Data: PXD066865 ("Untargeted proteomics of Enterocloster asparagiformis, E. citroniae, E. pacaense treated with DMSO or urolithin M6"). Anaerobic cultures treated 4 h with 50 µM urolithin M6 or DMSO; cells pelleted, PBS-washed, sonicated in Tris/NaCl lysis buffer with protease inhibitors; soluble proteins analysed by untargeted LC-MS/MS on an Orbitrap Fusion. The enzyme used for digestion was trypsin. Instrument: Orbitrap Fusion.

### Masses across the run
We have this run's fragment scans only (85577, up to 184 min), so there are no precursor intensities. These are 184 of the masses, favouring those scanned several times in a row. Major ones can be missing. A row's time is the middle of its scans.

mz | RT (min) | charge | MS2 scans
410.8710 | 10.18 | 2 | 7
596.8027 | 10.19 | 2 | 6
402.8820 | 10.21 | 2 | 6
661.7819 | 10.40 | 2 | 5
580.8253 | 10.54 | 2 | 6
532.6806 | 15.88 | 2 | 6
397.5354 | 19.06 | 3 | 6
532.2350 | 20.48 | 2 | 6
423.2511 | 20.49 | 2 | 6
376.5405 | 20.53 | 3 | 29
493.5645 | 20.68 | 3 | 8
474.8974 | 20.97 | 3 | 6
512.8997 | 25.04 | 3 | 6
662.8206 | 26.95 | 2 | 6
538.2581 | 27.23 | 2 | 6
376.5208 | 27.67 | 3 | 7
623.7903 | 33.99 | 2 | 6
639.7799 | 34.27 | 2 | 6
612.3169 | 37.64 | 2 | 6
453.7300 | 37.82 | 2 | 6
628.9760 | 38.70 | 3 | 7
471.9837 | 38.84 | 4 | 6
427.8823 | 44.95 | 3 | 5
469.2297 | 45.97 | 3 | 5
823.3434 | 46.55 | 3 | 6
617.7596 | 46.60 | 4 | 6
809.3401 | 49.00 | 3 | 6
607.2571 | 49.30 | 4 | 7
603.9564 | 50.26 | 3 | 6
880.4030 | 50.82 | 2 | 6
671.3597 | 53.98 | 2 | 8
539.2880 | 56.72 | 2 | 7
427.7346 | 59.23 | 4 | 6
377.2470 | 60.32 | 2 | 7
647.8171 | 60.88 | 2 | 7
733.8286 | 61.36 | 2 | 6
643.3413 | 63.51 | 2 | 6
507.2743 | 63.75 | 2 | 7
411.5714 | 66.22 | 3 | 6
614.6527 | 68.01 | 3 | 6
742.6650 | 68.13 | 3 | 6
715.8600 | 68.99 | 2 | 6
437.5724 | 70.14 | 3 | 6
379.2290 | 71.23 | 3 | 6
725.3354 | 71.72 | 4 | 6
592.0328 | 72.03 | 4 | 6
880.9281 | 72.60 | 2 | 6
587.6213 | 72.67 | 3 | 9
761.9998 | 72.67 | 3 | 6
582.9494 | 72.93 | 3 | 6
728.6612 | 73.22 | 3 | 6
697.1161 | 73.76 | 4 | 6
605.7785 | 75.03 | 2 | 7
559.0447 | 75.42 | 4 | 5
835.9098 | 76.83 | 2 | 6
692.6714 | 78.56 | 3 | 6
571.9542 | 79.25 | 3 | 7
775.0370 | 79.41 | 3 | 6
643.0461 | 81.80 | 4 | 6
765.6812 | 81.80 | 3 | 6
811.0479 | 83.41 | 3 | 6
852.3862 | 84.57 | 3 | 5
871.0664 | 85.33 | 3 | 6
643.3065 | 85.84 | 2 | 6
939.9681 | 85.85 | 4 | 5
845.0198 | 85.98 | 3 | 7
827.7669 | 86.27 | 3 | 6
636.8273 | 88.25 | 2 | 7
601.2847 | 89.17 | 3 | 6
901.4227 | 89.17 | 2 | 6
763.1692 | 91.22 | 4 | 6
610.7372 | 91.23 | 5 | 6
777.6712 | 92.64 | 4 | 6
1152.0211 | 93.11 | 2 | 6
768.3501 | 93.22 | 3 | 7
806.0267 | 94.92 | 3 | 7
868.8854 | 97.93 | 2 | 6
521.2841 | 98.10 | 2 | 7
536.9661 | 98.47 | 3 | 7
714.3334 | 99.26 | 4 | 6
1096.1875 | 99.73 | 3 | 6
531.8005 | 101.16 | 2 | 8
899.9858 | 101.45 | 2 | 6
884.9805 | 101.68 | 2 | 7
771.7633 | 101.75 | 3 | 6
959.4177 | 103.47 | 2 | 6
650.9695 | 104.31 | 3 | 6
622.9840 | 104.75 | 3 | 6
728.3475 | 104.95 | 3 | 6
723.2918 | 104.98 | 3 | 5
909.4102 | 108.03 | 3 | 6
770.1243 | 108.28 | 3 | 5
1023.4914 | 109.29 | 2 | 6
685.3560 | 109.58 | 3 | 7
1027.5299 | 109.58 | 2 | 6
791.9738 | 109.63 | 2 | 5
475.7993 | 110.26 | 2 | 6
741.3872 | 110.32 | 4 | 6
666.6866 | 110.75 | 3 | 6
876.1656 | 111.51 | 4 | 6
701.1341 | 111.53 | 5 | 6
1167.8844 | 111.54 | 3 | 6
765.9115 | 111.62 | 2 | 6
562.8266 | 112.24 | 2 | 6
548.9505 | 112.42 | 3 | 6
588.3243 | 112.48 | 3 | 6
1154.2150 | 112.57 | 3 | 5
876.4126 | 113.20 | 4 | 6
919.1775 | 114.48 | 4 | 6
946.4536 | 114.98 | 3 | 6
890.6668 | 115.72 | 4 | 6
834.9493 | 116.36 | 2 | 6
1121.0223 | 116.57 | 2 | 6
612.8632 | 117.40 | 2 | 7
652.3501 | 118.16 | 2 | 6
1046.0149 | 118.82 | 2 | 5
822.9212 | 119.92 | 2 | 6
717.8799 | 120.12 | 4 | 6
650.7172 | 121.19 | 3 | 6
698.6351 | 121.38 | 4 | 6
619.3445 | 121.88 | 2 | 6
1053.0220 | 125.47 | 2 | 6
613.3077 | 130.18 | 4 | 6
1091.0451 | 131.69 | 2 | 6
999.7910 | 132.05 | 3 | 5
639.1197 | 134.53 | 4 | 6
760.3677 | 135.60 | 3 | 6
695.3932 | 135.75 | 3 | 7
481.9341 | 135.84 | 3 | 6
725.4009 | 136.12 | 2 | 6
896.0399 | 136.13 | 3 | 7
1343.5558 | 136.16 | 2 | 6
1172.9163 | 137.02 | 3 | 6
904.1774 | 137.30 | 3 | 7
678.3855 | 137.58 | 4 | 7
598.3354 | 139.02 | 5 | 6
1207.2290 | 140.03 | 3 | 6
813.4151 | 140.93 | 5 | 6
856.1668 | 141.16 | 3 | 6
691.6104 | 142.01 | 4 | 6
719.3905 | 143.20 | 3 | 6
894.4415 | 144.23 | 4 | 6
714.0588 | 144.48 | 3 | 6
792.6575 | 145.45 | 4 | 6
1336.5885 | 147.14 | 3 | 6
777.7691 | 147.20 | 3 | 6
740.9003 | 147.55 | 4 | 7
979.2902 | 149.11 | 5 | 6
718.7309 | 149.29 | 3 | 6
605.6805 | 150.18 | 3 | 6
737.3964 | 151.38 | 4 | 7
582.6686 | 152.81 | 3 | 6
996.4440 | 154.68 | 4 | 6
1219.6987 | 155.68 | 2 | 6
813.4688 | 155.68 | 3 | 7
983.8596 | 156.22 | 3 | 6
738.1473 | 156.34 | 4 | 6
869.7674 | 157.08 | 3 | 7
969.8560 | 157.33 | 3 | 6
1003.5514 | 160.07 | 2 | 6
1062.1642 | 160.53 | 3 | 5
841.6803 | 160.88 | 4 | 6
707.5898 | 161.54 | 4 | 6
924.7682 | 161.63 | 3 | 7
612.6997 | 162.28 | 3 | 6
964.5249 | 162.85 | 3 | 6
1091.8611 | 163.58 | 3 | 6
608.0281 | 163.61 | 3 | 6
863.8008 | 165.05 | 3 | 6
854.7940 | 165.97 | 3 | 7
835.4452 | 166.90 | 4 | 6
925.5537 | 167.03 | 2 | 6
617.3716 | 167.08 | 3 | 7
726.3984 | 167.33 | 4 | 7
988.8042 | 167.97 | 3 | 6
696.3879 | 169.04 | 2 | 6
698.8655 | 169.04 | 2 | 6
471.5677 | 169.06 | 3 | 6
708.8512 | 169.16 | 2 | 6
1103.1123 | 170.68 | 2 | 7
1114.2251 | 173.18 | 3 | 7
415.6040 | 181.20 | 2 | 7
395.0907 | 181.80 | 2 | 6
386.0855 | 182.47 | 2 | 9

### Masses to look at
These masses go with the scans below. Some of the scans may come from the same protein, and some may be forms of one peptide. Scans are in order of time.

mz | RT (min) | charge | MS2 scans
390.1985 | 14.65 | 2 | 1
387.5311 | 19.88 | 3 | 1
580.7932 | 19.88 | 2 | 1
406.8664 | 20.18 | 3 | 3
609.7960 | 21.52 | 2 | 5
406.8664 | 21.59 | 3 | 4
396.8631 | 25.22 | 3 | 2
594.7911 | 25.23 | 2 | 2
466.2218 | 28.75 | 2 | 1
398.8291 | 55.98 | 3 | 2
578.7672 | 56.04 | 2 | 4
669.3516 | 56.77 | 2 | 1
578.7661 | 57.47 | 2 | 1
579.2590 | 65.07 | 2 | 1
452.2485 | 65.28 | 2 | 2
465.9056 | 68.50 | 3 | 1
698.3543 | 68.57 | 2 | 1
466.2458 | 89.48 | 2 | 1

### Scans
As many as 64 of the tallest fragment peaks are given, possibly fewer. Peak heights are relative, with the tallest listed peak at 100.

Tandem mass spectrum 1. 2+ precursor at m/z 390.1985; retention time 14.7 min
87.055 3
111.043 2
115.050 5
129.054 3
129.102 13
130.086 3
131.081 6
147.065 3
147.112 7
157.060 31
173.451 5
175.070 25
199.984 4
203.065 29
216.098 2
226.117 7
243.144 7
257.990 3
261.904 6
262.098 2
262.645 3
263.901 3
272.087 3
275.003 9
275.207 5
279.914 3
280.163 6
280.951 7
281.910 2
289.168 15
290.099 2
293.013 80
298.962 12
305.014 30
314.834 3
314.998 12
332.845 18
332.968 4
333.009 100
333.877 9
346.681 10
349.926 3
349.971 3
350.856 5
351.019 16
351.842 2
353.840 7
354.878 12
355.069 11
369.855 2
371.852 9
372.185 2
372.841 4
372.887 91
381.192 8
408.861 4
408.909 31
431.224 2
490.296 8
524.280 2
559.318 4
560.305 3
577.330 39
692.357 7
Identified fragments:
* 87.055 = N immonium
* 129.102 = y(1)-18
* 130.086 = y(1)-17
* 147.112 = y(1)
* 175.070 = a(2)
* 203.065 = b(2)
* 272.087 = b(3)-18
* 275.207 = y(2)
* 280.163 = y(5)-18^2+
* 289.168 = y(5)^2+
* 290.099 = b(3)
* 346.681 = y(6)^2+
* 381.192 = precursor-18^2+
* 431.224 = STNK internal
* 490.296 = y(4)
* 559.318 = y(5)-18
* 560.305 = y(5)-17
* 577.330 = y(5)
* 692.357 = y(6)
Hits:
1) SDSTNKK (prob. 98%)
From: Glucan-binding YG repeat protein (ABID13_002364, A0ABV2FXG7, Enterocloster citroniae)

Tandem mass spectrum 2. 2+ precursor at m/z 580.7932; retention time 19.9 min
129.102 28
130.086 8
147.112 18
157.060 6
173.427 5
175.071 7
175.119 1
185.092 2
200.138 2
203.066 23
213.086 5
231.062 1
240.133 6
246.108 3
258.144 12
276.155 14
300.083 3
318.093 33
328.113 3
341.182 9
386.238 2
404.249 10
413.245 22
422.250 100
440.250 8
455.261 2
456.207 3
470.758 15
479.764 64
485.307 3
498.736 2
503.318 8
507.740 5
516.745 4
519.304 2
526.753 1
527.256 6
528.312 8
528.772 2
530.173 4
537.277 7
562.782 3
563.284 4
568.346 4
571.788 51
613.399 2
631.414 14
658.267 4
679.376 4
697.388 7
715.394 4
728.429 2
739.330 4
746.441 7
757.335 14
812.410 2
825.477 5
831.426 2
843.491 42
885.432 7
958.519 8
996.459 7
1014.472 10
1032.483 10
Identified fragments:
* 129.102 = y(1)-18
* 130.086 = y(1)-17
* 147.112 = y(1)
* 175.071 = a(2)
* 185.092 = DP-28 internal
* 203.066 = b(2)
* 213.086 = DP internal
* 231.062 = DD internal
* 258.144 = y(2)-18
* 276.155 = y(2)
* 300.083 = b(3)-18
* 318.093 = b(3)
* 328.113 = DDP internal
* 341.182 = PDK internal
* 386.238 = y(3)-18
* 404.249 = y(3)
* 413.245 = y(7)-18^2+
* 422.250 = y(7)^2+
* 440.250 = PDKV internal
* 456.207 = DPDK internal
* 470.758 = y(8)-18^2+
* 479.764 = y(8)^2+
* 485.307 = y(4)-18
* 498.736 = b(9)-18^2+
* 503.318 = y(4)
* 507.740 = b(9)^2+
* 530.173 = b(5)
* 537.277 = y(9)^2+
* 568.346 = PDKVK internal
* 571.788 = precursor-18^2+
* 613.399 = y(5)-18
* 631.414 = y(5)
* 658.267 = b(6)
* 697.388 = PDKVKE internal
* 728.429 = y(6)-18
* 739.330 = b(7)-18
* 746.441 = y(6)
* 757.335 = b(7)
* 825.477 = y(7)-18
* 843.491 = y(7)
* 885.432 = b(8)
* 958.519 = y(8)
* 996.459 = b(9)-18
* 1014.472 = b(9)
Hits:
1) SDDPDKVKEK (prob. 99%)
From: Glucan-binding YG repeat protein (ABID13_002364, A0ABV2FXG7, Enterocloster citroniae)

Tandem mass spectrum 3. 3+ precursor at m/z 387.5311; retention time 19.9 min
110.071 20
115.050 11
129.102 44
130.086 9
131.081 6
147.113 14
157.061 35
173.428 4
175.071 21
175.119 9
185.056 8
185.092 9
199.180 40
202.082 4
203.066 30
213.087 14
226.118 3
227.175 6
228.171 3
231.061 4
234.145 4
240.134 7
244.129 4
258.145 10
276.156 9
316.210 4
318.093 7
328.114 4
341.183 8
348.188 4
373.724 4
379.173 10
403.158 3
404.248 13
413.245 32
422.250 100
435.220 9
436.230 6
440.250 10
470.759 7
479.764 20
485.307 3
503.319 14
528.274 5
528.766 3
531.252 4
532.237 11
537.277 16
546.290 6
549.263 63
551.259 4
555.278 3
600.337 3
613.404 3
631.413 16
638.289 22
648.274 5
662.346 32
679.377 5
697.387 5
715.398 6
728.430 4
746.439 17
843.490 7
The same neutral mass as scan 2, at another charge and at about the same time. The peaks in common include that scan's y(3), y(4), y(5), y(6), y(7), y(7)^2+, y(8)^2+ and y(9)^2+.
Identified fragments:
* 129.102 = y(1)-18
* 130.086 = y(1)-17
* 147.113 = y(1)
* 175.071 = a(2)
* 185.056 = b(2)-18
* 185.092 = DP-28 internal
* 203.066 = b(2)
* 213.087 = DP internal
* 228.171 = KV internal
* 231.061 = DD internal
* 244.129 = DK internal
* 258.145 = y(2)-18
* 276.156 = y(2)
* 316.210 = y(5)^2+
* 318.093 = b(3)
* 328.114 = DDP internal
* 341.183 = PDK internal
* 373.724 = y(6)^2+
* 379.173 = b(7)^2+
* 404.248 = y(3)
* 413.245 = y(7)-18^2+
* 422.250 = y(7)^2+
* 440.250 = PDKV internal
* 470.759 = y(8)-18^2+
* 479.764 = y(8)^2+
* 485.307 = y(4)-18
* 503.319 = y(4)
* 528.274 = y(9)-18^2+
* 528.766 = y(9)-17^2+
* 537.277 = y(9)^2+
* 613.404 = y(5)-18
* 631.413 = y(5)
* 697.387 = PDKVKE internal
* 728.430 = y(6)-18
* 746.439 = y(6)
* 843.490 = y(7)
Hits:
1) SDDPDKVKEK (prob. 99%)
From: Glucan-binding YG repeat protein (ABID13_002364, A0ABV2FXG7, Enterocloster citroniae)
Probable second peptide in the scan: IINSNSK, charge 2, m/z 388.22; its peaks: b(2) 227.175, y(2) 234.145, y(3) 348.188, y(4) 435.220, y(5) 549.263, y(6) 662.346

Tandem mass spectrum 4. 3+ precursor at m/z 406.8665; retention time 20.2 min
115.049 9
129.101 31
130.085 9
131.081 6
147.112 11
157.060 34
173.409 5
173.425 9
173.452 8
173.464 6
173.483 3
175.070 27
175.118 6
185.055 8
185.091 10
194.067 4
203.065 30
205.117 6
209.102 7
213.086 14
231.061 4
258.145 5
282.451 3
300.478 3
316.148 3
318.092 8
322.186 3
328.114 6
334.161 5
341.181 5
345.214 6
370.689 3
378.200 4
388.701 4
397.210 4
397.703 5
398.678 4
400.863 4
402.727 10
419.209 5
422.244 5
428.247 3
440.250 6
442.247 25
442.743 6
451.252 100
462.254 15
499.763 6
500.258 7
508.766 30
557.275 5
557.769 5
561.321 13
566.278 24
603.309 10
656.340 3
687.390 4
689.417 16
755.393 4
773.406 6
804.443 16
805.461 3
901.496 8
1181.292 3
Identified fragments:
* 129.101 = y(1)-18
* 130.085 = y(1)-17
* 147.112 = y(1)
* 175.070 = a(2)
* 185.055 = b(2)-18
* 185.091 = DP-28 internal
* 203.065 = b(2)
* 213.086 = DP internal
* 231.061 = DD internal
* 258.145 = y(2)-18
* 316.148 = K(cm)E internal
* 318.092 = b(3)
* 328.114 = DDP internal
* 341.181 = PDK internal
* 345.214 = y(5)^2+
* 400.863 = precursor-18^3+
* 402.727 = y(6)^2+
* 440.250 = PDKV internal
* 442.247 = y(7)-18^2+
* 442.743 = y(7)-17^2+
* 451.252 = y(7)^2+
* 462.254 = y(3)
* 499.763 = y(8)-18^2+
* 508.766 = y(8)^2+
* 557.275 = y(9)-18^2+
* 557.769 = y(9)-17^2+
* 561.321 = y(4)
* 566.278 = y(9)^2+
* 689.417 = y(5)
* 755.393 = PDKVK(cm)E internal
* 804.443 = y(6)
* 901.496 = y(7)
Hits:
1) SDDPDKVK(cm)EK (prob. 40%)
2) SDDPDKVKEK(cm) (prob. 10%)
3) other (prob. 50%)
From: Glucan-binding YG repeat protein (ABID13_002364, A0ABV2FXG7, Enterocloster citroniae), if the peptide is right

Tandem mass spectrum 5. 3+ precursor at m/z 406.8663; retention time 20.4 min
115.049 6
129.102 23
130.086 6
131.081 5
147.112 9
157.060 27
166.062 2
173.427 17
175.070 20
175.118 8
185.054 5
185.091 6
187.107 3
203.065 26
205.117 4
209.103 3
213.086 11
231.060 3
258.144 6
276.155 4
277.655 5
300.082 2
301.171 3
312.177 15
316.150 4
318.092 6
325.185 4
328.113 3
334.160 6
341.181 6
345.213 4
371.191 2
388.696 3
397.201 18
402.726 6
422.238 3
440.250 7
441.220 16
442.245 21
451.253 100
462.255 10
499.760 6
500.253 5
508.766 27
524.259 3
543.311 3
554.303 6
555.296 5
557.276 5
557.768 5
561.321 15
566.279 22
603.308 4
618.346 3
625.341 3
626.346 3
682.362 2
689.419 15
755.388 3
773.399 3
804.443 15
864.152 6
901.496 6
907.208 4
Relative to scan 2, the neutral mass is about 58.01 Da heavier. The peaks in common include that scan's b(2), b(3), y(1) and y(2). Moved by the same mass: that scan's y(3) to 462.255, y(4) to 561.321, y(5) to 689.419, y(6) to 804.443, y(7) to 901.496.
Identified fragments:
* 129.102 = y(1)-18
* 130.086 = y(1)-17
* 147.112 = y(1)
* 175.070 = a(2)
* 185.054 = b(2)-18
* 185.091 = DP-28 internal
* 203.065 = b(2)
* 213.086 = DP internal
* 231.060 = DD internal
* 258.144 = y(2)-18
* 276.155 = y(2)
* 300.082 = b(3)-18
* 301.171 = y(7)^3+
* 316.150 = K(cm)E internal
* 318.092 = b(3)
* 328.113 = DDP internal
* 341.181 = PDK internal
* 345.213 = y(5)^2+
* 402.726 = y(6)^2+
* 440.250 = PDKV internal
* 442.245 = y(7)-18^2+
* 451.253 = y(7)^2+
* 462.255 = y(3)
* 499.760 = y(8)-18^2+
* 500.253 = y(8)-17^2+
* 508.766 = y(8)^2+
* 543.311 = y(4)-18
* 557.276 = y(9)-18^2+
* 557.768 = y(9)-17^2+
* 561.321 = y(4)
* 566.279 = y(9)^2+
* 626.346 = PDKVK(cm) internal
* 689.419 = y(5)
* 755.388 = PDKVK(cm)E internal
* 804.443 = y(6)
* 901.496 = y(7)
Hits:
1) SDDPDKVK(cm)EK (prob. 75%)
2) other (prob. 25%)
From: Glucan-binding YG repeat protein (ABID13_002364, A0ABV2FXG7, Enterocloster citroniae), if the peptide is right

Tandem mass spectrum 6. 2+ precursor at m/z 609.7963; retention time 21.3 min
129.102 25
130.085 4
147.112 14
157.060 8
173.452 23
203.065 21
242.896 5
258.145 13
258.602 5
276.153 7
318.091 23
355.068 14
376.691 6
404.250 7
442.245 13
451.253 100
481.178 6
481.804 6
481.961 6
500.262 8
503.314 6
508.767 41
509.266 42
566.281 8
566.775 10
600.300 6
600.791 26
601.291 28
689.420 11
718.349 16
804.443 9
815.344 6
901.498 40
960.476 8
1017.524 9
Relative to scan 2, the neutral mass is about 58.01 Da heavier. Recurring here: scan 2's b(2), b(3), y(1), y(2), y(3) and y(4). Moved by the same mass, divided by the ion's charge: scan 2's b(7) to 815.344, y(5) to 689.420, y(6) to 804.443, y(7) to 901.498, y(7)^2+ to 451.253.
Identified fragments:
* 129.102 = y(1)-18
* 130.085 = y(1)-17
* 147.112 = y(1)
* 203.065 = b(2)
* 258.145 = y(2)-18
* 276.153 = y(2)
* 318.091 = b(3)
* 404.250 = y(3)
* 442.245 = y(7)-18^2+
* 451.253 = y(7)^2+
* 500.262 = y(8)-17^2+
* 503.314 = y(4)
* 508.767 = y(8)^2+
* 509.266 = y(8)^2+ 13C
* 566.281 = y(9)^2+
* 600.791 = precursor-18^2+
* 601.291 = precursor-17^2+
* 689.420 = y(5)
* 804.443 = y(6)
* 815.344 = b(7)
* 901.498 = y(7)
Hits:
1) SDDPDK(cm)VKEK (prob. 75%)
2) other (prob. 25%)
From: Glucan-binding YG repeat protein (ABID13_002364, A0ABV2FXG7, Enterocloster citroniae), if the peptide is right

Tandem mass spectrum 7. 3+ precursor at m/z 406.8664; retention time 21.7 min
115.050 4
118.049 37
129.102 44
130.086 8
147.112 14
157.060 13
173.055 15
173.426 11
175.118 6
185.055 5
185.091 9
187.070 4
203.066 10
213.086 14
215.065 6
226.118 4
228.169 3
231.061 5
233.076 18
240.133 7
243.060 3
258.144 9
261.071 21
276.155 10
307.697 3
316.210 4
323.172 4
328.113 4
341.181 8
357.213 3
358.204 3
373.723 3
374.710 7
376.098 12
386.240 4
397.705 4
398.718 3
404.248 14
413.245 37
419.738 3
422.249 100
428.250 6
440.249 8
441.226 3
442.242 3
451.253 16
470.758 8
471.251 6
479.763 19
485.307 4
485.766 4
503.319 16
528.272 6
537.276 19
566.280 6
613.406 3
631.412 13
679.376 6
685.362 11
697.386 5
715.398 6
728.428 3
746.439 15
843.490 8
Identified fragments: none made
Hits: no confident match

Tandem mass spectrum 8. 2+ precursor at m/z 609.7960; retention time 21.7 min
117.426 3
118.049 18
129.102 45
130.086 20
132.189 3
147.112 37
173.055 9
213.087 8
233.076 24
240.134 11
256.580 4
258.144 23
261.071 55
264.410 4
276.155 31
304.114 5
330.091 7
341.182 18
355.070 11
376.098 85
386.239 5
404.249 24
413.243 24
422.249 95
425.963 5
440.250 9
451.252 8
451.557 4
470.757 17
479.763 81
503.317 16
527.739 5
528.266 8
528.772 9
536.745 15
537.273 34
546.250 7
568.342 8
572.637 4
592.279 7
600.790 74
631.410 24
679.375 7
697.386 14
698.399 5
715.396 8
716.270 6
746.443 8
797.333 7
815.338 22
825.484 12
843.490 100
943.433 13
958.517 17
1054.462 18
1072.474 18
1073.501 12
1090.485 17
Identified fragments: none made
Hits: unidentified

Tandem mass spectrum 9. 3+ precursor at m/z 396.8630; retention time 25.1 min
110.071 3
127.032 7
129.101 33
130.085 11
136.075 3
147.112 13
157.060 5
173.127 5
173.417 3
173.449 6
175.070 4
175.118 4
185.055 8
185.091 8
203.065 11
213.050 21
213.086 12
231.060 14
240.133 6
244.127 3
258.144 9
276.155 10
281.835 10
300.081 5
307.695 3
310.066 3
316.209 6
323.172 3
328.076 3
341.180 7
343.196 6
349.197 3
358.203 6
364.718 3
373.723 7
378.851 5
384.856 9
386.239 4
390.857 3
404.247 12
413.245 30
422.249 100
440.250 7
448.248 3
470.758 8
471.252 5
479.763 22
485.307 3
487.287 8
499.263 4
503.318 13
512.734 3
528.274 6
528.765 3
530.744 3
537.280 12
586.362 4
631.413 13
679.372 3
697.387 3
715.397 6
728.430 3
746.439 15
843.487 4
Against scan 2, this peptide measures about 28.00 Da heavier. Recurring here: that scan's y(3), y(4), y(5), y(6), y(7), y(7)^2+, y(8)^2+ and y(9)^2+. Shifted by that mass: that scan's b(2) to 231.060.
Identified fragments:
* 129.101 = y(1)-18
* 130.085 = y(1)-17
* 147.112 = y(1)
* 185.091 = DP-28 internal
* 203.065 = a(2)
* 213.050 = b(2)-18
* 213.086 = DP internal
* 231.060 = b(2)
* 244.127 = DK internal
* 258.144 = y(2)-18
* 276.155 = y(2)
* 281.835 = y(7)^3+
* 307.695 = y(5)-17^2+
* 316.209 = y(5)^2+
* 328.076 = b(3)-18
* 341.180 = PDK internal
* 343.196 = DKV internal
* 364.718 = y(6)-18^2+
* 373.723 = y(6)^2+
* 386.239 = y(3)-18
* 390.857 = precursor-18^3+
* 404.247 = y(3)
* 413.245 = y(7)-18^2+
* 422.249 = y(7)^2+
* 440.250 = PDKV internal
* 470.758 = y(8)-18^2+
* 471.252 = y(8)-17^2+
* 479.763 = y(8)^2+
* 485.307 = y(4)-18
* 503.318 = y(4)
* 512.734 = b(9)-18^2+
* 528.274 = y(9)-18^2+
* 528.765 = y(9)-17^2+
* 537.280 = y(9)^2+
* 631.413 = y(5)
* 697.387 = PDKVKE internal
* 728.430 = y(6)-18
* 746.439 = y(6)
* 843.487 = y(7)
Hits:
1) (fo)-SDDPDKVKEK (prob. 55%)
2) S(fo)DDPDKVKEK (prob. 35%)
From: Glucan-binding YG repeat protein (ABID13_002364, A0ABV2FXG7, Enterocloster citroniae)

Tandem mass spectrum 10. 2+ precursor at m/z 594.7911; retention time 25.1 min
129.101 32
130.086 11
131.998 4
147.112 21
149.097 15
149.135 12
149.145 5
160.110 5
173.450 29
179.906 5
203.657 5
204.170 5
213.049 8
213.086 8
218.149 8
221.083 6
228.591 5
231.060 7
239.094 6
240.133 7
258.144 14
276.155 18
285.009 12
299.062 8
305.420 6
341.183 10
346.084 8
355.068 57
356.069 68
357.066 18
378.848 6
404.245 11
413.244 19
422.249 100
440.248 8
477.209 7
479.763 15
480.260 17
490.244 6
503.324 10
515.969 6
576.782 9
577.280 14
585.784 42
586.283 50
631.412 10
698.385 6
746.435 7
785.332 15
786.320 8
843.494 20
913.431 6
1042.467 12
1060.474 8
Identified fragments:
* 129.101 = y(1)-18
* 130.086 = y(1)-17
* 147.112 = y(1)
* 213.049 = b(2)-18
* 213.086 = DP internal
* 231.060 = b(2)
* 258.144 = y(2)-18
* 276.155 = y(2)
* 341.183 = PDK internal
* 346.084 = b(3)
* 404.245 = y(3)
* 413.244 = y(7)-18^2+
* 422.249 = y(7)^2+
* 440.248 = PDKV internal
* 479.763 = y(8)^2+
* 503.324 = y(4)
* 585.784 = precursor-18^2+
* 586.283 = precursor-17^2+
* 631.412 = y(5)
* 746.435 = y(6)
* 785.332 = b(7)
* 843.494 = y(7)
* 913.431 = b(8)
* 1042.467 = b(9)
Hits:
1) S(fo)DDPDKVKEK (prob. 45%)
2) (fo)-SDDPDKVKEK (prob. 40%)
3) other (prob. 15%)
From: Glucan-binding YG repeat protein (ABID13_002364, A0ABV2FXG7, Enterocloster citroniae)

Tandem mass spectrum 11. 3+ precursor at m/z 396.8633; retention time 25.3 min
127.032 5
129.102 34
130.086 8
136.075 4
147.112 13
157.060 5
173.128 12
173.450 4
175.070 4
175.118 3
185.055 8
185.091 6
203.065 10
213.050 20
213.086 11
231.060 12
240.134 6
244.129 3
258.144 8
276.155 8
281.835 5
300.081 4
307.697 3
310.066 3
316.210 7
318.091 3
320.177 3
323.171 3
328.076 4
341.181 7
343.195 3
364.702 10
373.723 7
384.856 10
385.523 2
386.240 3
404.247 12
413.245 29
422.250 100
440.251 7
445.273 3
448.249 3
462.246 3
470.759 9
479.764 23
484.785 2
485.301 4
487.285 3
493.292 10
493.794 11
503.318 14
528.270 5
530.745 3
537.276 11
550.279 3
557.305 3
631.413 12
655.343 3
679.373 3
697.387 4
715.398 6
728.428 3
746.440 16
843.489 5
Compared with scan 2, the neutral mass is about 28.00 Da heavier. The peaks in common include scan 2's y(3), y(4), y(5), y(6), y(7), y(7)^2+, y(8)^2+ and y(9)^2+. Moved by the same mass: scan 2's b(2) to 231.060.
Identified fragments:
* 129.102 = y(1)-18
* 130.086 = y(1)-17
* 147.112 = y(1)
* 185.091 = DP-28 internal
* 203.065 = a(2)
* 213.050 = b(2)-18
* 213.086 = DP internal
* 231.060 = b(2)
* 244.129 = DK internal
* 258.144 = y(2)-18
* 276.155 = y(2)
* 281.835 = y(7)^3+
* 307.697 = y(5)-17^2+
* 316.210 = y(5)^2+
* 318.091 = a(3)
* 320.177 = y(8)^3+
* 328.076 = b(3)-18
* 341.181 = PDK internal
* 343.195 = DKV internal
* 373.723 = y(6)^2+
* 386.240 = y(3)-18
* 404.247 = y(3)
* 413.245 = y(7)-18^2+
* 422.250 = y(7)^2+
* 440.251 = PDKV internal
* 470.759 = y(8)-18^2+
* 479.764 = y(8)^2+
* 503.318 = y(4)
* 528.270 = y(9)-18^2+
* 537.276 = y(9)^2+
* 631.413 = y(5)
* 697.387 = PDKVKE internal
* 728.428 = y(6)-18
* 746.440 = y(6)
* 843.489 = y(7)
Hits:
1) (fo)-SDDPDKVKEK (prob. 50%)
2) S(fo)DDPDKVKEK (prob. 35%)
From: Glucan-binding YG repeat protein (ABID13_002364, A0ABV2FXG7, Enterocloster citroniae)

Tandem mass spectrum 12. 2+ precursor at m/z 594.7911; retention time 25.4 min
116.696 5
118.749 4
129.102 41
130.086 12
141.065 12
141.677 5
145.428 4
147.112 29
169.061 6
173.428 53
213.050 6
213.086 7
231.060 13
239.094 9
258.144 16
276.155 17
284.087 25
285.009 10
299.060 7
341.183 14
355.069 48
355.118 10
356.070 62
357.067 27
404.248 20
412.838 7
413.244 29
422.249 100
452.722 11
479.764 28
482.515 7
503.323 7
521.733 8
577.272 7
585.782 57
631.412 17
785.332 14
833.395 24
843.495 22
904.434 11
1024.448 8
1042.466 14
Compared with scan 2, this peptide measures about 28.00 Da heavier. Shared peaks include that scan's y(1), y(2), y(3), y(4), y(5), y(7), y(7)^2+ and y(8)^2+. Moved by the same mass, divided by the ion's charge: that scan's b(2) to 231.060, b(7) to 785.332, b(9) to 1042.466, b(9)^2+ to 521.733.
Identified fragments:
* 129.102 = y(1)-18
* 130.086 = y(1)-17
* 147.112 = y(1)
* 213.050 = b(2)-18
* 213.086 = DP internal
* 231.060 = b(2)
* 258.144 = y(2)-18
* 276.155 = y(2)
* 341.183 = PDK internal
* 404.248 = y(3)
* 413.244 = y(7)-18^2+
* 422.249 = y(7)^2+
* 479.764 = y(8)^2+
* 503.323 = y(4)
* 521.733 = b(9)^2+
* 585.782 = precursor-18^2+
* 631.412 = y(5)
* 785.332 = b(7)
* 843.495 = y(7)
* 1024.448 = b(9)-18
* 1042.466 = b(9)
Hits:
1) (fo)-SDDPDKVKEK (prob. 55%)
2) S(fo)DDPDKVKEK (prob. 30%)
3) other (prob. 15%)
From: Glucan-binding YG repeat protein (ABID13_002364, A0ABV2FXG7, Enterocloster citroniae)

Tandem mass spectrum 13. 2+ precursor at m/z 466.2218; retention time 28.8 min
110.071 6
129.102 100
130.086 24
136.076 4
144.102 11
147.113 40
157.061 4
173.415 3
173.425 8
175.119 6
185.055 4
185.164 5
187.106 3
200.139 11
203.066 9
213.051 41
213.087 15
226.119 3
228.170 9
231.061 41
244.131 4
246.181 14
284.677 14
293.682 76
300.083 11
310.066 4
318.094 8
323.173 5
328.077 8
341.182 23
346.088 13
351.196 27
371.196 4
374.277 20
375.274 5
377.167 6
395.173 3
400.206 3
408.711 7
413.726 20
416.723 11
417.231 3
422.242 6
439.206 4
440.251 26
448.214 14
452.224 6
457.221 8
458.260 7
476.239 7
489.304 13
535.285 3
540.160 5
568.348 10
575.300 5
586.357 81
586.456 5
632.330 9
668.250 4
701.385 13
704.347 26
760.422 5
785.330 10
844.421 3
Identified fragments:
* 129.102 = y(1)-18
* 130.086 = y(1)-17
* 147.113 = y(1)
* 203.066 = a(2)
* 213.051 = b(2)-18
* 213.087 = DP internal
* 228.170 = y(2)-18
* 231.061 = b(2)
* 244.131 = DK internal
* 246.181 = y(2)
* 284.677 = y(5)-18^2+
* 293.682 = y(5)^2+
* 318.094 = a(3)
* 328.077 = b(3)-18
* 341.182 = PDK internal
* 346.088 = b(3)
* 351.196 = y(6)^2+
* 374.277 = y(3)
* 408.711 = y(7)^2+
* 440.251 = PDKV internal
* 457.221 = precursor-18^2+
* 489.304 = y(4)
* 540.160 = b(5)-18
* 568.348 = y(5)-18
* 586.357 = y(5)
* 668.250 = b(6)-18
* 701.385 = y(6)
* 785.330 = b(7)
Hits:
1) (fo)-SDDPDKVK (prob. 75%)
2) S(fo)DDPDKVK (prob. 15%)
From: Glucan-binding YG repeat protein (ABID13_002364, A0ABV2FXG7, Enterocloster citroniae)

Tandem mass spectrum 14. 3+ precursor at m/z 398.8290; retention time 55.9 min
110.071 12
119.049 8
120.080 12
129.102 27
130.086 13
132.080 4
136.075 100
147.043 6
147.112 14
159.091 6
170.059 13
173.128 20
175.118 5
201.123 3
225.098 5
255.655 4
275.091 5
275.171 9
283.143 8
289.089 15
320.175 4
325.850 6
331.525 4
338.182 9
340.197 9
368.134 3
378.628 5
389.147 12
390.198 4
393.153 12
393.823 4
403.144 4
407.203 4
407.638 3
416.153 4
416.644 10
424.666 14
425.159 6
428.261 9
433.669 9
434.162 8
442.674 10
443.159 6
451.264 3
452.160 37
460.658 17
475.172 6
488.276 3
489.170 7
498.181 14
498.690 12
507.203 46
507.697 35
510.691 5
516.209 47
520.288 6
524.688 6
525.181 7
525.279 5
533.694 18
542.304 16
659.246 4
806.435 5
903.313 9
Identified fragments:
* 120.080 = F immonium
* 129.102 = y(1)-18
* 130.086 = y(1)-17
* 136.075 = Y immonium
* 147.112 = y(1)
* 201.123 = y(2)-17
* 275.171 = y(3)
* 283.143 = a(2)
* 390.198 = y(4)
* 393.153 = precursor-17^3+
* 433.669 = y(8)-18^2+
* 434.162 = y(8)-17^2+
* 442.674 = y(8)^2+
* 507.203 = y(9)-18^2+
* 507.697 = y(9)-17^2+
* 516.209 = y(9)^2+
Hits:
1) YFNNVEDGAK with a calcium ion in place of two protons (+37.947 Da); the site is not settled (prob. 90%)
From: Glucan-binding YG repeat protein (ABID13_002364, A0ABV2FXG7, Enterocloster citroniae)

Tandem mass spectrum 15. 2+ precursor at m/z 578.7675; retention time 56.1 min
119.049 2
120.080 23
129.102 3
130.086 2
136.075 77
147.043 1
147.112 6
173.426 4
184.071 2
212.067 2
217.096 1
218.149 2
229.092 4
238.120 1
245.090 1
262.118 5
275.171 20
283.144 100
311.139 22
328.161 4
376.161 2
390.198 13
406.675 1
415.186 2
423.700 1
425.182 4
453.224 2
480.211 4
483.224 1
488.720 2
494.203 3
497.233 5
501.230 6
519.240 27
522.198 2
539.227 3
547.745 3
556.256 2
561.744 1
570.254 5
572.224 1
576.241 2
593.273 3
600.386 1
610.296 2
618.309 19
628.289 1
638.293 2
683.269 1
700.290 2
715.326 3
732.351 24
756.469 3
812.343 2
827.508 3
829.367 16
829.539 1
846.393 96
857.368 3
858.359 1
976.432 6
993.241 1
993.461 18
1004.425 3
Compared with scan 14, the neutral mass is about 37.94 Da lighter. Shared peaks include scan 14's y(1), y(3) and y(4). Moved by the same mass, divided by the ion's charge: that scan's y(8)^2+ to 423.700, y(9)^2+ to 497.233.
Identified fragments:
* 120.080 = F immonium
* 129.102 = y(1)-18
* 130.086 = y(1)-17
* 136.075 = Y immonium
* 147.112 = y(1)
* 218.149 = y(2)
* 229.092 = NN internal
* 262.118 = FN internal
* 275.171 = y(3)
* 283.144 = a(2)
* 311.139 = b(2)
* 328.161 = NNV internal
* 376.161 = FNN internal
* 390.198 = y(4)
* 415.186 = y(8)-17^2+
* 423.700 = y(8)^2+
* 425.182 = b(3)
* 488.720 = y(9)-17^2+
* 497.233 = y(9)^2+
* 501.230 = y(5)-18
* 519.240 = y(5)
* 522.198 = b(4)-17
* 539.227 = b(4)
* 570.254 = precursor-17^2+
* 610.296 = a(5)
* 618.309 = y(6)
* 638.293 = b(5)
* 715.326 = y(7)-17
* 732.351 = y(7)
* 829.367 = y(8)-17
* 846.393 = y(8)
* 976.432 = y(9)-17
* 993.461 = y(9)
Hits:
1) YFNNVEDGAK (prob. 99%)
From: Glucan-binding YG repeat protein (ABID13_002364, A0ABV2FXG7, Enterocloster citroniae)

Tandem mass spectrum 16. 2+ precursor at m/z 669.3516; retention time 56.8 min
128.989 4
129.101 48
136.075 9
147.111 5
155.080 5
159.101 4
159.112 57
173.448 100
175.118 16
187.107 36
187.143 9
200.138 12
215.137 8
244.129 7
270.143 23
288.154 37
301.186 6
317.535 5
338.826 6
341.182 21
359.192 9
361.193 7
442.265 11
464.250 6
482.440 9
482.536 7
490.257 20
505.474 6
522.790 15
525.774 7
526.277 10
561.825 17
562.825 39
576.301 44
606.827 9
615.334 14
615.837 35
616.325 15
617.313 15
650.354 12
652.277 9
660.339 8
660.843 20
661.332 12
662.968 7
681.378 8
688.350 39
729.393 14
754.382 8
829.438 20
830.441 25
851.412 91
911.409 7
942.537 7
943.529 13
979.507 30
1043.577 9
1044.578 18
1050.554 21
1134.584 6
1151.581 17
Identified fragments:
* 136.075 = Y immonium
* 159.112 = a(2)
* 175.118 = y(1)
* 187.107 = b(2)
* 200.138 = AK internal
* 270.143 = b(3)-18
* 288.154 = b(3)
* 301.186 = TAK internal
* 341.182 = b(4)-18
* 359.192 = b(4)
* 361.193 = y(2)
* 464.250 = TAKY internal
* 490.257 = y(7)^2+
* 525.774 = y(8)^2+
* 576.301 = y(9)^2+
* 617.313 = y(4)
* 650.354 = b(6)
* 660.339 = precursor-18^2+
* 688.350 = y(5)
* 851.412 = y(6)
* 979.507 = y(7)
* 1151.581 = y(9)
Hits:
1) SVTAKYAQQWR (prob. 99%)
From: Glucan-binding YG repeat protein (ABID13_002364, A0ABV2FXG7, Enterocloster citroniae)

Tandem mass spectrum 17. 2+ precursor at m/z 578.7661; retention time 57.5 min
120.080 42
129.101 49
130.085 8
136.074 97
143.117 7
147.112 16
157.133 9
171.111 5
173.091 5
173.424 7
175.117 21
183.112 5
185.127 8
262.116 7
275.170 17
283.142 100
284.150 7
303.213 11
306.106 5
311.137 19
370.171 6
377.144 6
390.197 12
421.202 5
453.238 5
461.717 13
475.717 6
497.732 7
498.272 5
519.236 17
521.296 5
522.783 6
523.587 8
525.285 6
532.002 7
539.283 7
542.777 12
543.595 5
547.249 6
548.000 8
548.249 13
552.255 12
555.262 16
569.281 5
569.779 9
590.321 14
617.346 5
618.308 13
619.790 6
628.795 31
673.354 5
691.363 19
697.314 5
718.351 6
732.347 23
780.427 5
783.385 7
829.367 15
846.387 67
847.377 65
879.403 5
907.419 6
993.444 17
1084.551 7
Same precursor as scan 15. Recurring here: that scan's y(1), y(3), y(4), y(5), y(6), y(7), y(8) and y(9).
Identified fragments:
* 120.080 = F immonium
* 129.101 = y(1)-18
* 130.085 = y(1)-17
* 136.074 = Y immonium
* 147.112 = y(1)
* 262.116 = FN internal
* 275.170 = y(3)
* 283.142 = a(2)
* 311.137 = b(2)
* 390.197 = y(4)
* 519.236 = y(5)
* 618.308 = y(6)
* 732.347 = y(7)
* 829.367 = y(8)-17
* 846.387 = y(8)
* 993.444 = y(9)
Hits:
1) YFNNVEDGAK (prob. 99%)
From: Glucan-binding YG repeat protein (ABID13_002364, A0ABV2FXG7, Enterocloster citroniae)

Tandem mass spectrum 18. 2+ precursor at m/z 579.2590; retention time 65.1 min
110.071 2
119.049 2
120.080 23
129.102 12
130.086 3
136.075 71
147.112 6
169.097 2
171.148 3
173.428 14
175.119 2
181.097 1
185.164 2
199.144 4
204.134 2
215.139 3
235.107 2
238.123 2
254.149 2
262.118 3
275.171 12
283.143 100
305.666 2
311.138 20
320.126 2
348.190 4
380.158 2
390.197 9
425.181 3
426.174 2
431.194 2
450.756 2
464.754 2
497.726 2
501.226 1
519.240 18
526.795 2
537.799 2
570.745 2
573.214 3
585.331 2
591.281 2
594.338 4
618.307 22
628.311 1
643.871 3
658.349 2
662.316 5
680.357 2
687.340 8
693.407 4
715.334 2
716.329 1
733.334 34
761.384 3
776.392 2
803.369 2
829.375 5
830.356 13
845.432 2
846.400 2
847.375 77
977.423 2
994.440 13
Compared with scan 15, this peptide measures about 0.98 Da heavier. Shared peaks include that scan's b(2), b(3), y(1), y(3), y(4), y(5) and y(6). Moved by the same mass, divided by the ion's charge: scan 15's y(7) to 733.334, y(8) to 847.375, y(9) to 994.440, y(9)^2+ to 497.726.
Identified fragments:
* 120.080 = F immonium
* 129.102 = y(1)-18
* 130.086 = y(1)-17
* 136.075 = Y immonium
* 147.112 = y(1)
* 262.118 = FN internal
* 275.171 = y(3)
* 283.143 = a(2)
* 311.138 = b(2)
* 390.197 = y(4)
* 425.181 = b(3)
* 497.726 = y(9)^2+
* 501.226 = y(5)-18
* 519.240 = y(5)
* 570.745 = precursor-17^2+
* 618.307 = y(6)
* 733.334 = y(7)
* 830.356 = y(8)-17
* 847.375 = y(8)
* 977.423 = y(9)-17
* 994.440 = y(9)
Hits:
1) YFNN(deam)VEDGAK (prob. 99%)
From: Glucan-binding YG repeat protein (ABID13_002364, A0ABV2FXG7, Enterocloster citroniae)

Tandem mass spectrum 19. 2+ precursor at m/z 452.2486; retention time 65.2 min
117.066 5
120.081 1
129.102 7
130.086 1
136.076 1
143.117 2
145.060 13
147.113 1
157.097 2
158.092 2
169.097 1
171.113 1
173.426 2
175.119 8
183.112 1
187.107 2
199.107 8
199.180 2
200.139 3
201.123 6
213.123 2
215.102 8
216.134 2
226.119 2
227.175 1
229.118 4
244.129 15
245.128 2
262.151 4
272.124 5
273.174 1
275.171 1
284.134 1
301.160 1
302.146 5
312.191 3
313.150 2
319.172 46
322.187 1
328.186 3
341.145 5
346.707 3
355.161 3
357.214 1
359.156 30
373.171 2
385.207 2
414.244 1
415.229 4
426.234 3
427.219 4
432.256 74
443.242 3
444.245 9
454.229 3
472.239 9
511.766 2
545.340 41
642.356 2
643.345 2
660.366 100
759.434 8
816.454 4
Identified fragments:
* 117.066 = a(2)
* 129.102 = GV-28 internal
* 143.117 = IG-28 internal
* 145.060 = b(2)
* 157.097 = GV internal
* 158.092 = y(1)-17
* 171.113 = IG internal
* 175.119 = y(1)
* 187.107 = VD-28 internal
* 199.180 = II-28 internal
* 201.123 = DI-28 internal
* 215.102 = VD internal
* 216.134 = a(3)
* 226.119 = b(3)-18
* 227.175 = II internal
* 229.118 = DI internal
* 244.129 = b(3)
* 262.151 = y(2)
* 272.124 = GVD internal
* 273.174 = y(5)^2+
* 301.160 = y(3)-18
* 302.146 = y(3)-17
* 319.172 = y(3)
* 328.186 = VDI internal
* 341.145 = b(4)-18
* 359.156 = b(4)
* 385.207 = GVDI internal
* 414.244 = y(4)-18
* 415.229 = y(4)-17
* 432.256 = y(4)
* 443.242 = precursor-18^2+
* 444.245 = a(5)
* 454.229 = b(5)-18
* 472.239 = b(5)
* 545.340 = y(5)
* 643.345 = y(6)-17
* 660.366 = y(6)
* 759.434 = y(7)
* 816.454 = y(8)
Hits:
1) SGVDIIGSR (prob. 99%)
From: Glucan-binding YG repeat protein (ABID13_002364, A0ABV2FXG7, Enterocloster citroniae)

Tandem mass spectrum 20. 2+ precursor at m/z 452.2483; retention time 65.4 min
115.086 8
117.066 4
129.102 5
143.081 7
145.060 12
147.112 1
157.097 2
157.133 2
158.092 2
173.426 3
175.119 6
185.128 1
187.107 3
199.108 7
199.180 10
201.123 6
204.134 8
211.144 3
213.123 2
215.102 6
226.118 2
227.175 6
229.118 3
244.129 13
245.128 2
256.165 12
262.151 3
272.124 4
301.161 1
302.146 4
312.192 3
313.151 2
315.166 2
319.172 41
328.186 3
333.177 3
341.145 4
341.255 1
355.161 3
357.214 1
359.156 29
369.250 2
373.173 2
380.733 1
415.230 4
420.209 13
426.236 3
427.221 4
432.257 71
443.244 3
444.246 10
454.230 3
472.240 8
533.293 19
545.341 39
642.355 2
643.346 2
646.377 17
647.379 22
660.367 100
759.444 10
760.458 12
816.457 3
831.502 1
The same precursor as scan 19 and at about the same time. Shared peaks include scan 19's b(5), y(1), y(2), y(3), y(4), y(5), y(6) and y(8).
Identified fragments:
* 117.066 = a(2)
* 129.102 = GV-28 internal
* 145.060 = b(2)
* 157.097 = GV internal
* 158.092 = y(1)-17
* 175.119 = y(1)
* 187.107 = VD-28 internal
* 199.180 = II-28 internal
* 201.123 = DI-28 internal
* 215.102 = VD internal
* 226.118 = b(3)-18
* 227.175 = II internal
* 229.118 = DI internal
* 244.129 = b(3)
* 245.128 = y(2)-17
* 262.151 = y(2)
* 272.124 = GVD internal
* 301.161 = y(3)-18
* 302.146 = y(3)-17
* 319.172 = y(3)
* 328.186 = VDI internal
* 341.145 = b(4)-18
* 359.156 = b(4)
* 415.230 = y(4)-17
* 432.257 = y(4)
* 443.244 = precursor-18^2+
* 444.246 = a(5)
* 454.230 = b(5)-18
* 472.240 = b(5)
* 545.341 = y(5)
* 643.346 = y(6)-17
* 660.367 = y(6)
* 816.457 = y(8)
Hits:
1) SGVDIIGSR (prob. 99%)
From: Glucan-binding YG repeat protein (ABID13_002364, A0ABV2FXG7, Enterocloster citroniae)
Probable second peptide in the scan: AAILLSEGK, charge 2, m/z 451.27; its peaks: b(2) 143.081, y(1) 147.112, y(2) 204.134, b(3) 256.165, y(3) 333.177, b(4) 369.250, y(4) 420.209, y(5) 533.293, y(6) 646.377

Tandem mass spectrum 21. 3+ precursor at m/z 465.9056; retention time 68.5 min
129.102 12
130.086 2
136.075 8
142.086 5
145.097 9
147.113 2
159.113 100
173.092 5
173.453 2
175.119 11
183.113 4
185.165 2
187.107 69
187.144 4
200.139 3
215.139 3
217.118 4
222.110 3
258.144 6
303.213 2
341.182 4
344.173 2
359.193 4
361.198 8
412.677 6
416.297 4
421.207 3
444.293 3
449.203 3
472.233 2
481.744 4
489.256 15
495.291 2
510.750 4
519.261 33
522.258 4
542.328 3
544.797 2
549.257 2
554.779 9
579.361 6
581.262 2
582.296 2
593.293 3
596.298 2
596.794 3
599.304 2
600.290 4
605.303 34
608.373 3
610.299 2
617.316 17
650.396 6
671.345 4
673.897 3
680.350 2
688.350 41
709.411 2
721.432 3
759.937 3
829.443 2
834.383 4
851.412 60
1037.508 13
Relative to scan 16, this peptide measures about 58.01 Da heavier. Shared peaks include that scan's b(2), b(4), y(1), y(2), y(4), y(5) and y(6). Shifted by that mass, divided by the ion's charge: that scan's y(7) to 1037.508, y(7)^2+ to 519.261, y(8)^2+ to 554.779, y(9)^2+ to 605.303.
Identified fragments:
* 136.075 = Y immonium
* 145.097 = TA-28 internal
* 159.113 = a(2)
* 173.092 = TA internal
* 175.119 = y(1)
* 187.107 = b(2)
* 258.144 = AK(cm) internal
* 341.182 = b(4)-18
* 344.173 = y(2)-17
* 359.193 = b(4)
* 361.198 = y(2)
* 421.207 = AK(cm)Y internal
* 472.233 = y(3)-17
* 489.256 = y(3)
* 510.750 = y(7)-17^2+
* 519.261 = y(7)^2+
* 522.258 = TAK(cm)Y internal
* 554.779 = y(8)^2+
* 596.298 = y(9)-18^2+
* 596.794 = y(9)-17^2+
* 599.304 = y(4)-18
* 600.290 = y(4)-17
* 605.303 = y(9)^2+
* 617.316 = y(4)
* 688.350 = y(5)
* 834.383 = y(6)-17
* 851.412 = y(6)
* 1037.508 = y(7)
Hits:
1) SVTAK(cm)YAQQWR (prob. 75%)
2) other (prob. 25%)
From: Glucan-binding YG repeat protein (ABID13_002364, A0ABV2FXG7, Enterocloster citroniae), if the peptide is right

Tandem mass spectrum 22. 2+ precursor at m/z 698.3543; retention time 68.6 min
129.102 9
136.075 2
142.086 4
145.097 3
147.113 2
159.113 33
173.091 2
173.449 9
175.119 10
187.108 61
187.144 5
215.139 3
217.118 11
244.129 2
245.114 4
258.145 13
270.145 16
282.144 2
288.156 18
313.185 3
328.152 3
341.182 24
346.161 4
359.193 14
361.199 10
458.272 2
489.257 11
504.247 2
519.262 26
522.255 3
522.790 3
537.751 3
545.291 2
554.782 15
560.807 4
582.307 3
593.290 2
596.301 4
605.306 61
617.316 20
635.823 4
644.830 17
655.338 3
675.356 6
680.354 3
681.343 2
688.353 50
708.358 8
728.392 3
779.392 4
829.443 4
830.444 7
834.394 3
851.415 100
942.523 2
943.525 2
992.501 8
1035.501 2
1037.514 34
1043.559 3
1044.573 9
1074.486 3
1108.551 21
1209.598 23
Against scan 16, this peptide measures about 58.01 Da heavier. Shared peaks include scan 16's b(2), b(3), b(4), y(1), y(2), y(4), y(5) and y(6). Moved by the same mass, divided by the ion's charge: that scan's b(6) to 708.358, y(7) to 1037.514, y(7)^2+ to 519.262, y(8)^2+ to 554.782, y(9) to 1209.598.
Identified fragments:
* 136.075 = Y immonium
* 145.097 = TA-28 internal
* 159.113 = a(2)
* 173.091 = TA internal
* 175.119 = y(1)
* 187.108 = b(2)
* 258.145 = AK(cm) internal
* 270.145 = b(3)-18
* 288.156 = b(3)
* 341.182 = b(4)-18
* 359.193 = b(4)
* 361.199 = y(2)
* 489.257 = y(3)
* 519.262 = y(7)^2+
* 522.255 = TAK(cm)Y internal
* 545.291 = b(5)
* 554.782 = y(8)^2+
* 596.301 = y(9)-18^2+
* 605.306 = y(9)^2+
* 617.316 = y(4)
* 688.353 = y(5)
* 708.358 = b(6)
* 779.392 = b(7)
* 834.394 = y(6)-17
* 851.415 = y(6)
* 1035.501 = b(9)
* 1037.514 = y(7)
* 1108.551 = y(8)
* 1209.598 = y(9)
Hits:
1) SVTAK(cm)YAQQWR (prob. 75%)
2) other (prob. 25%)
From: Glucan-binding YG repeat protein (ABID13_002364, A0ABV2FXG7, Enterocloster citroniae), if the peptide is right

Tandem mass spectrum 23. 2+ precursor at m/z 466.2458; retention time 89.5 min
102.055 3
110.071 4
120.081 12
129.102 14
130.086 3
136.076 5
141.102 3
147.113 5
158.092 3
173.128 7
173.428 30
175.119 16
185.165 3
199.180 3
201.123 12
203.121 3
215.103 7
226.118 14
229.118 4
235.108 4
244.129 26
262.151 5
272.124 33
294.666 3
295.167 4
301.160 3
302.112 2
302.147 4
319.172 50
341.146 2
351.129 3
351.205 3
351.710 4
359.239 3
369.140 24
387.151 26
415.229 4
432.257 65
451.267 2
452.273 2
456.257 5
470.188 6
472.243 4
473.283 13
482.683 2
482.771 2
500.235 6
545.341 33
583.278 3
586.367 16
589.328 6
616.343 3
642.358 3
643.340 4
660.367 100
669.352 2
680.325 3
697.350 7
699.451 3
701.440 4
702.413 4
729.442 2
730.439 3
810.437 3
Relative to scan 19, this peptide measures about 27.99 Da heavier. The peaks in common include that scan's y(1), y(2), y(3), y(4), y(5) and y(6). Shifted by that mass: scan 19's b(3) to 272.124, b(4) to 387.151, b(5) to 500.235.
Identified fragments:
* 158.092 = y(1)-17
* 175.119 = y(1)
* 201.123 = DI-28 internal
* 215.103 = VD internal
* 229.118 = DI internal
* 244.129 = a(3)
* 262.151 = y(2)
* 272.124 = b(3)
* 301.160 = y(3)-18
* 302.147 = y(3)-17
* 319.172 = y(3)
* 369.140 = b(4)-18
* 387.151 = b(4)
* 415.229 = y(4)-17
* 432.257 = y(4)
* 472.243 = a(5)
* 500.235 = b(5)
* 545.341 = y(5)
* 642.358 = y(6)-18
* 643.340 = y(6)-17
* 660.367 = y(6)
Hits:
1) (fo)-SGVDIIGSR (prob. 85%)
2) other (prob. 15%)
From: Glucan-binding YG repeat protein (ABID13_002364, A0ABV2FXG7, Enterocloster citroniae)

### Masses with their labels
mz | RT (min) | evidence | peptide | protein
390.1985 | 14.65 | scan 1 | SDSTNKK | Glucan-binding YG repeat protein (A0ABV2FXG7)
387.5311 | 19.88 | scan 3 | SDDPDKVKEK | Glucan-binding YG repeat protein (A0ABV2FXG7)
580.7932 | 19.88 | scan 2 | SDDPDKVKEK | Glucan-binding YG repeat protein (A0ABV2FXG7)
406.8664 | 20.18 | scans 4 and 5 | SDDPDKVK(cm)EK (uncertain) | Glucan-binding YG repeat protein (A0ABV2FXG7), if the peptide is right
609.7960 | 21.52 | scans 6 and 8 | SDDPDK(cm)VKEK (uncertain) | Glucan-binding YG repeat protein (A0ABV2FXG7), if the peptide is right
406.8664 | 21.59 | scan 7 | unlabelled | -
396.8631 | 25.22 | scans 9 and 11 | (fo)-SDDPDKVKEK (site uncertain) | Glucan-binding YG repeat protein (A0ABV2FXG7)
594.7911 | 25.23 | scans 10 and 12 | (fo)-SDDPDKVKEK (site uncertain) | Glucan-binding YG repeat protein (A0ABV2FXG7)
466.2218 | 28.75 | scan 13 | (fo)-SDDPDKVK (site uncertain) | Glucan-binding YG repeat protein (A0ABV2FXG7)
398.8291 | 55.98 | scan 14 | YFNNVEDGAK with a calcium ion in place of two protons (+37.947 Da) (unlocalised) | Glucan-binding YG repeat protein (A0ABV2FXG7)
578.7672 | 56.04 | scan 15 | YFNNVEDGAK | Glucan-binding YG repeat protein (A0ABV2FXG7)
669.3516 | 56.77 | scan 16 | SVTAKYAQQWR | Glucan-binding YG repeat protein (A0ABV2FXG7)
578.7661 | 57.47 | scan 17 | YFNNVEDGAK | Glucan-binding YG repeat protein (A0ABV2FXG7)
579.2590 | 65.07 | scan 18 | YFNN(deam)VEDGAK | Glucan-binding YG repeat protein (A0ABV2FXG7)
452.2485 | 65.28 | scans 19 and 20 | SGVDIIGSR | Glucan-binding YG repeat protein (A0ABV2FXG7)
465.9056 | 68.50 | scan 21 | SVTAK(cm)YAQQWR (uncertain) | Glucan-binding YG repeat protein (A0ABV2FXG7), if the peptide is right
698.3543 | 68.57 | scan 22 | SVTAK(cm)YAQQWR (uncertain) | Glucan-binding YG repeat protein (A0ABV2FXG7), if the peptide is right
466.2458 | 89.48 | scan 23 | (fo)-SGVDIIGSR | Glucan-binding YG repeat protein (A0ABV2FXG7)

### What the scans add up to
- Scans 1, 2, 3, 9, 10, 11, 12, 13, 14, 15, 16, 17, 18, 19, 20 and 23: 6 peptides of Glucan-binding YG repeat protein (ABID13_002364, A0ABV2FXG7, Enterocloster citroniae). These scans cover residues 230-239 and 268-304 of its 583 residues. Scans 4, 5, 6, 21 and 22 may belong here too.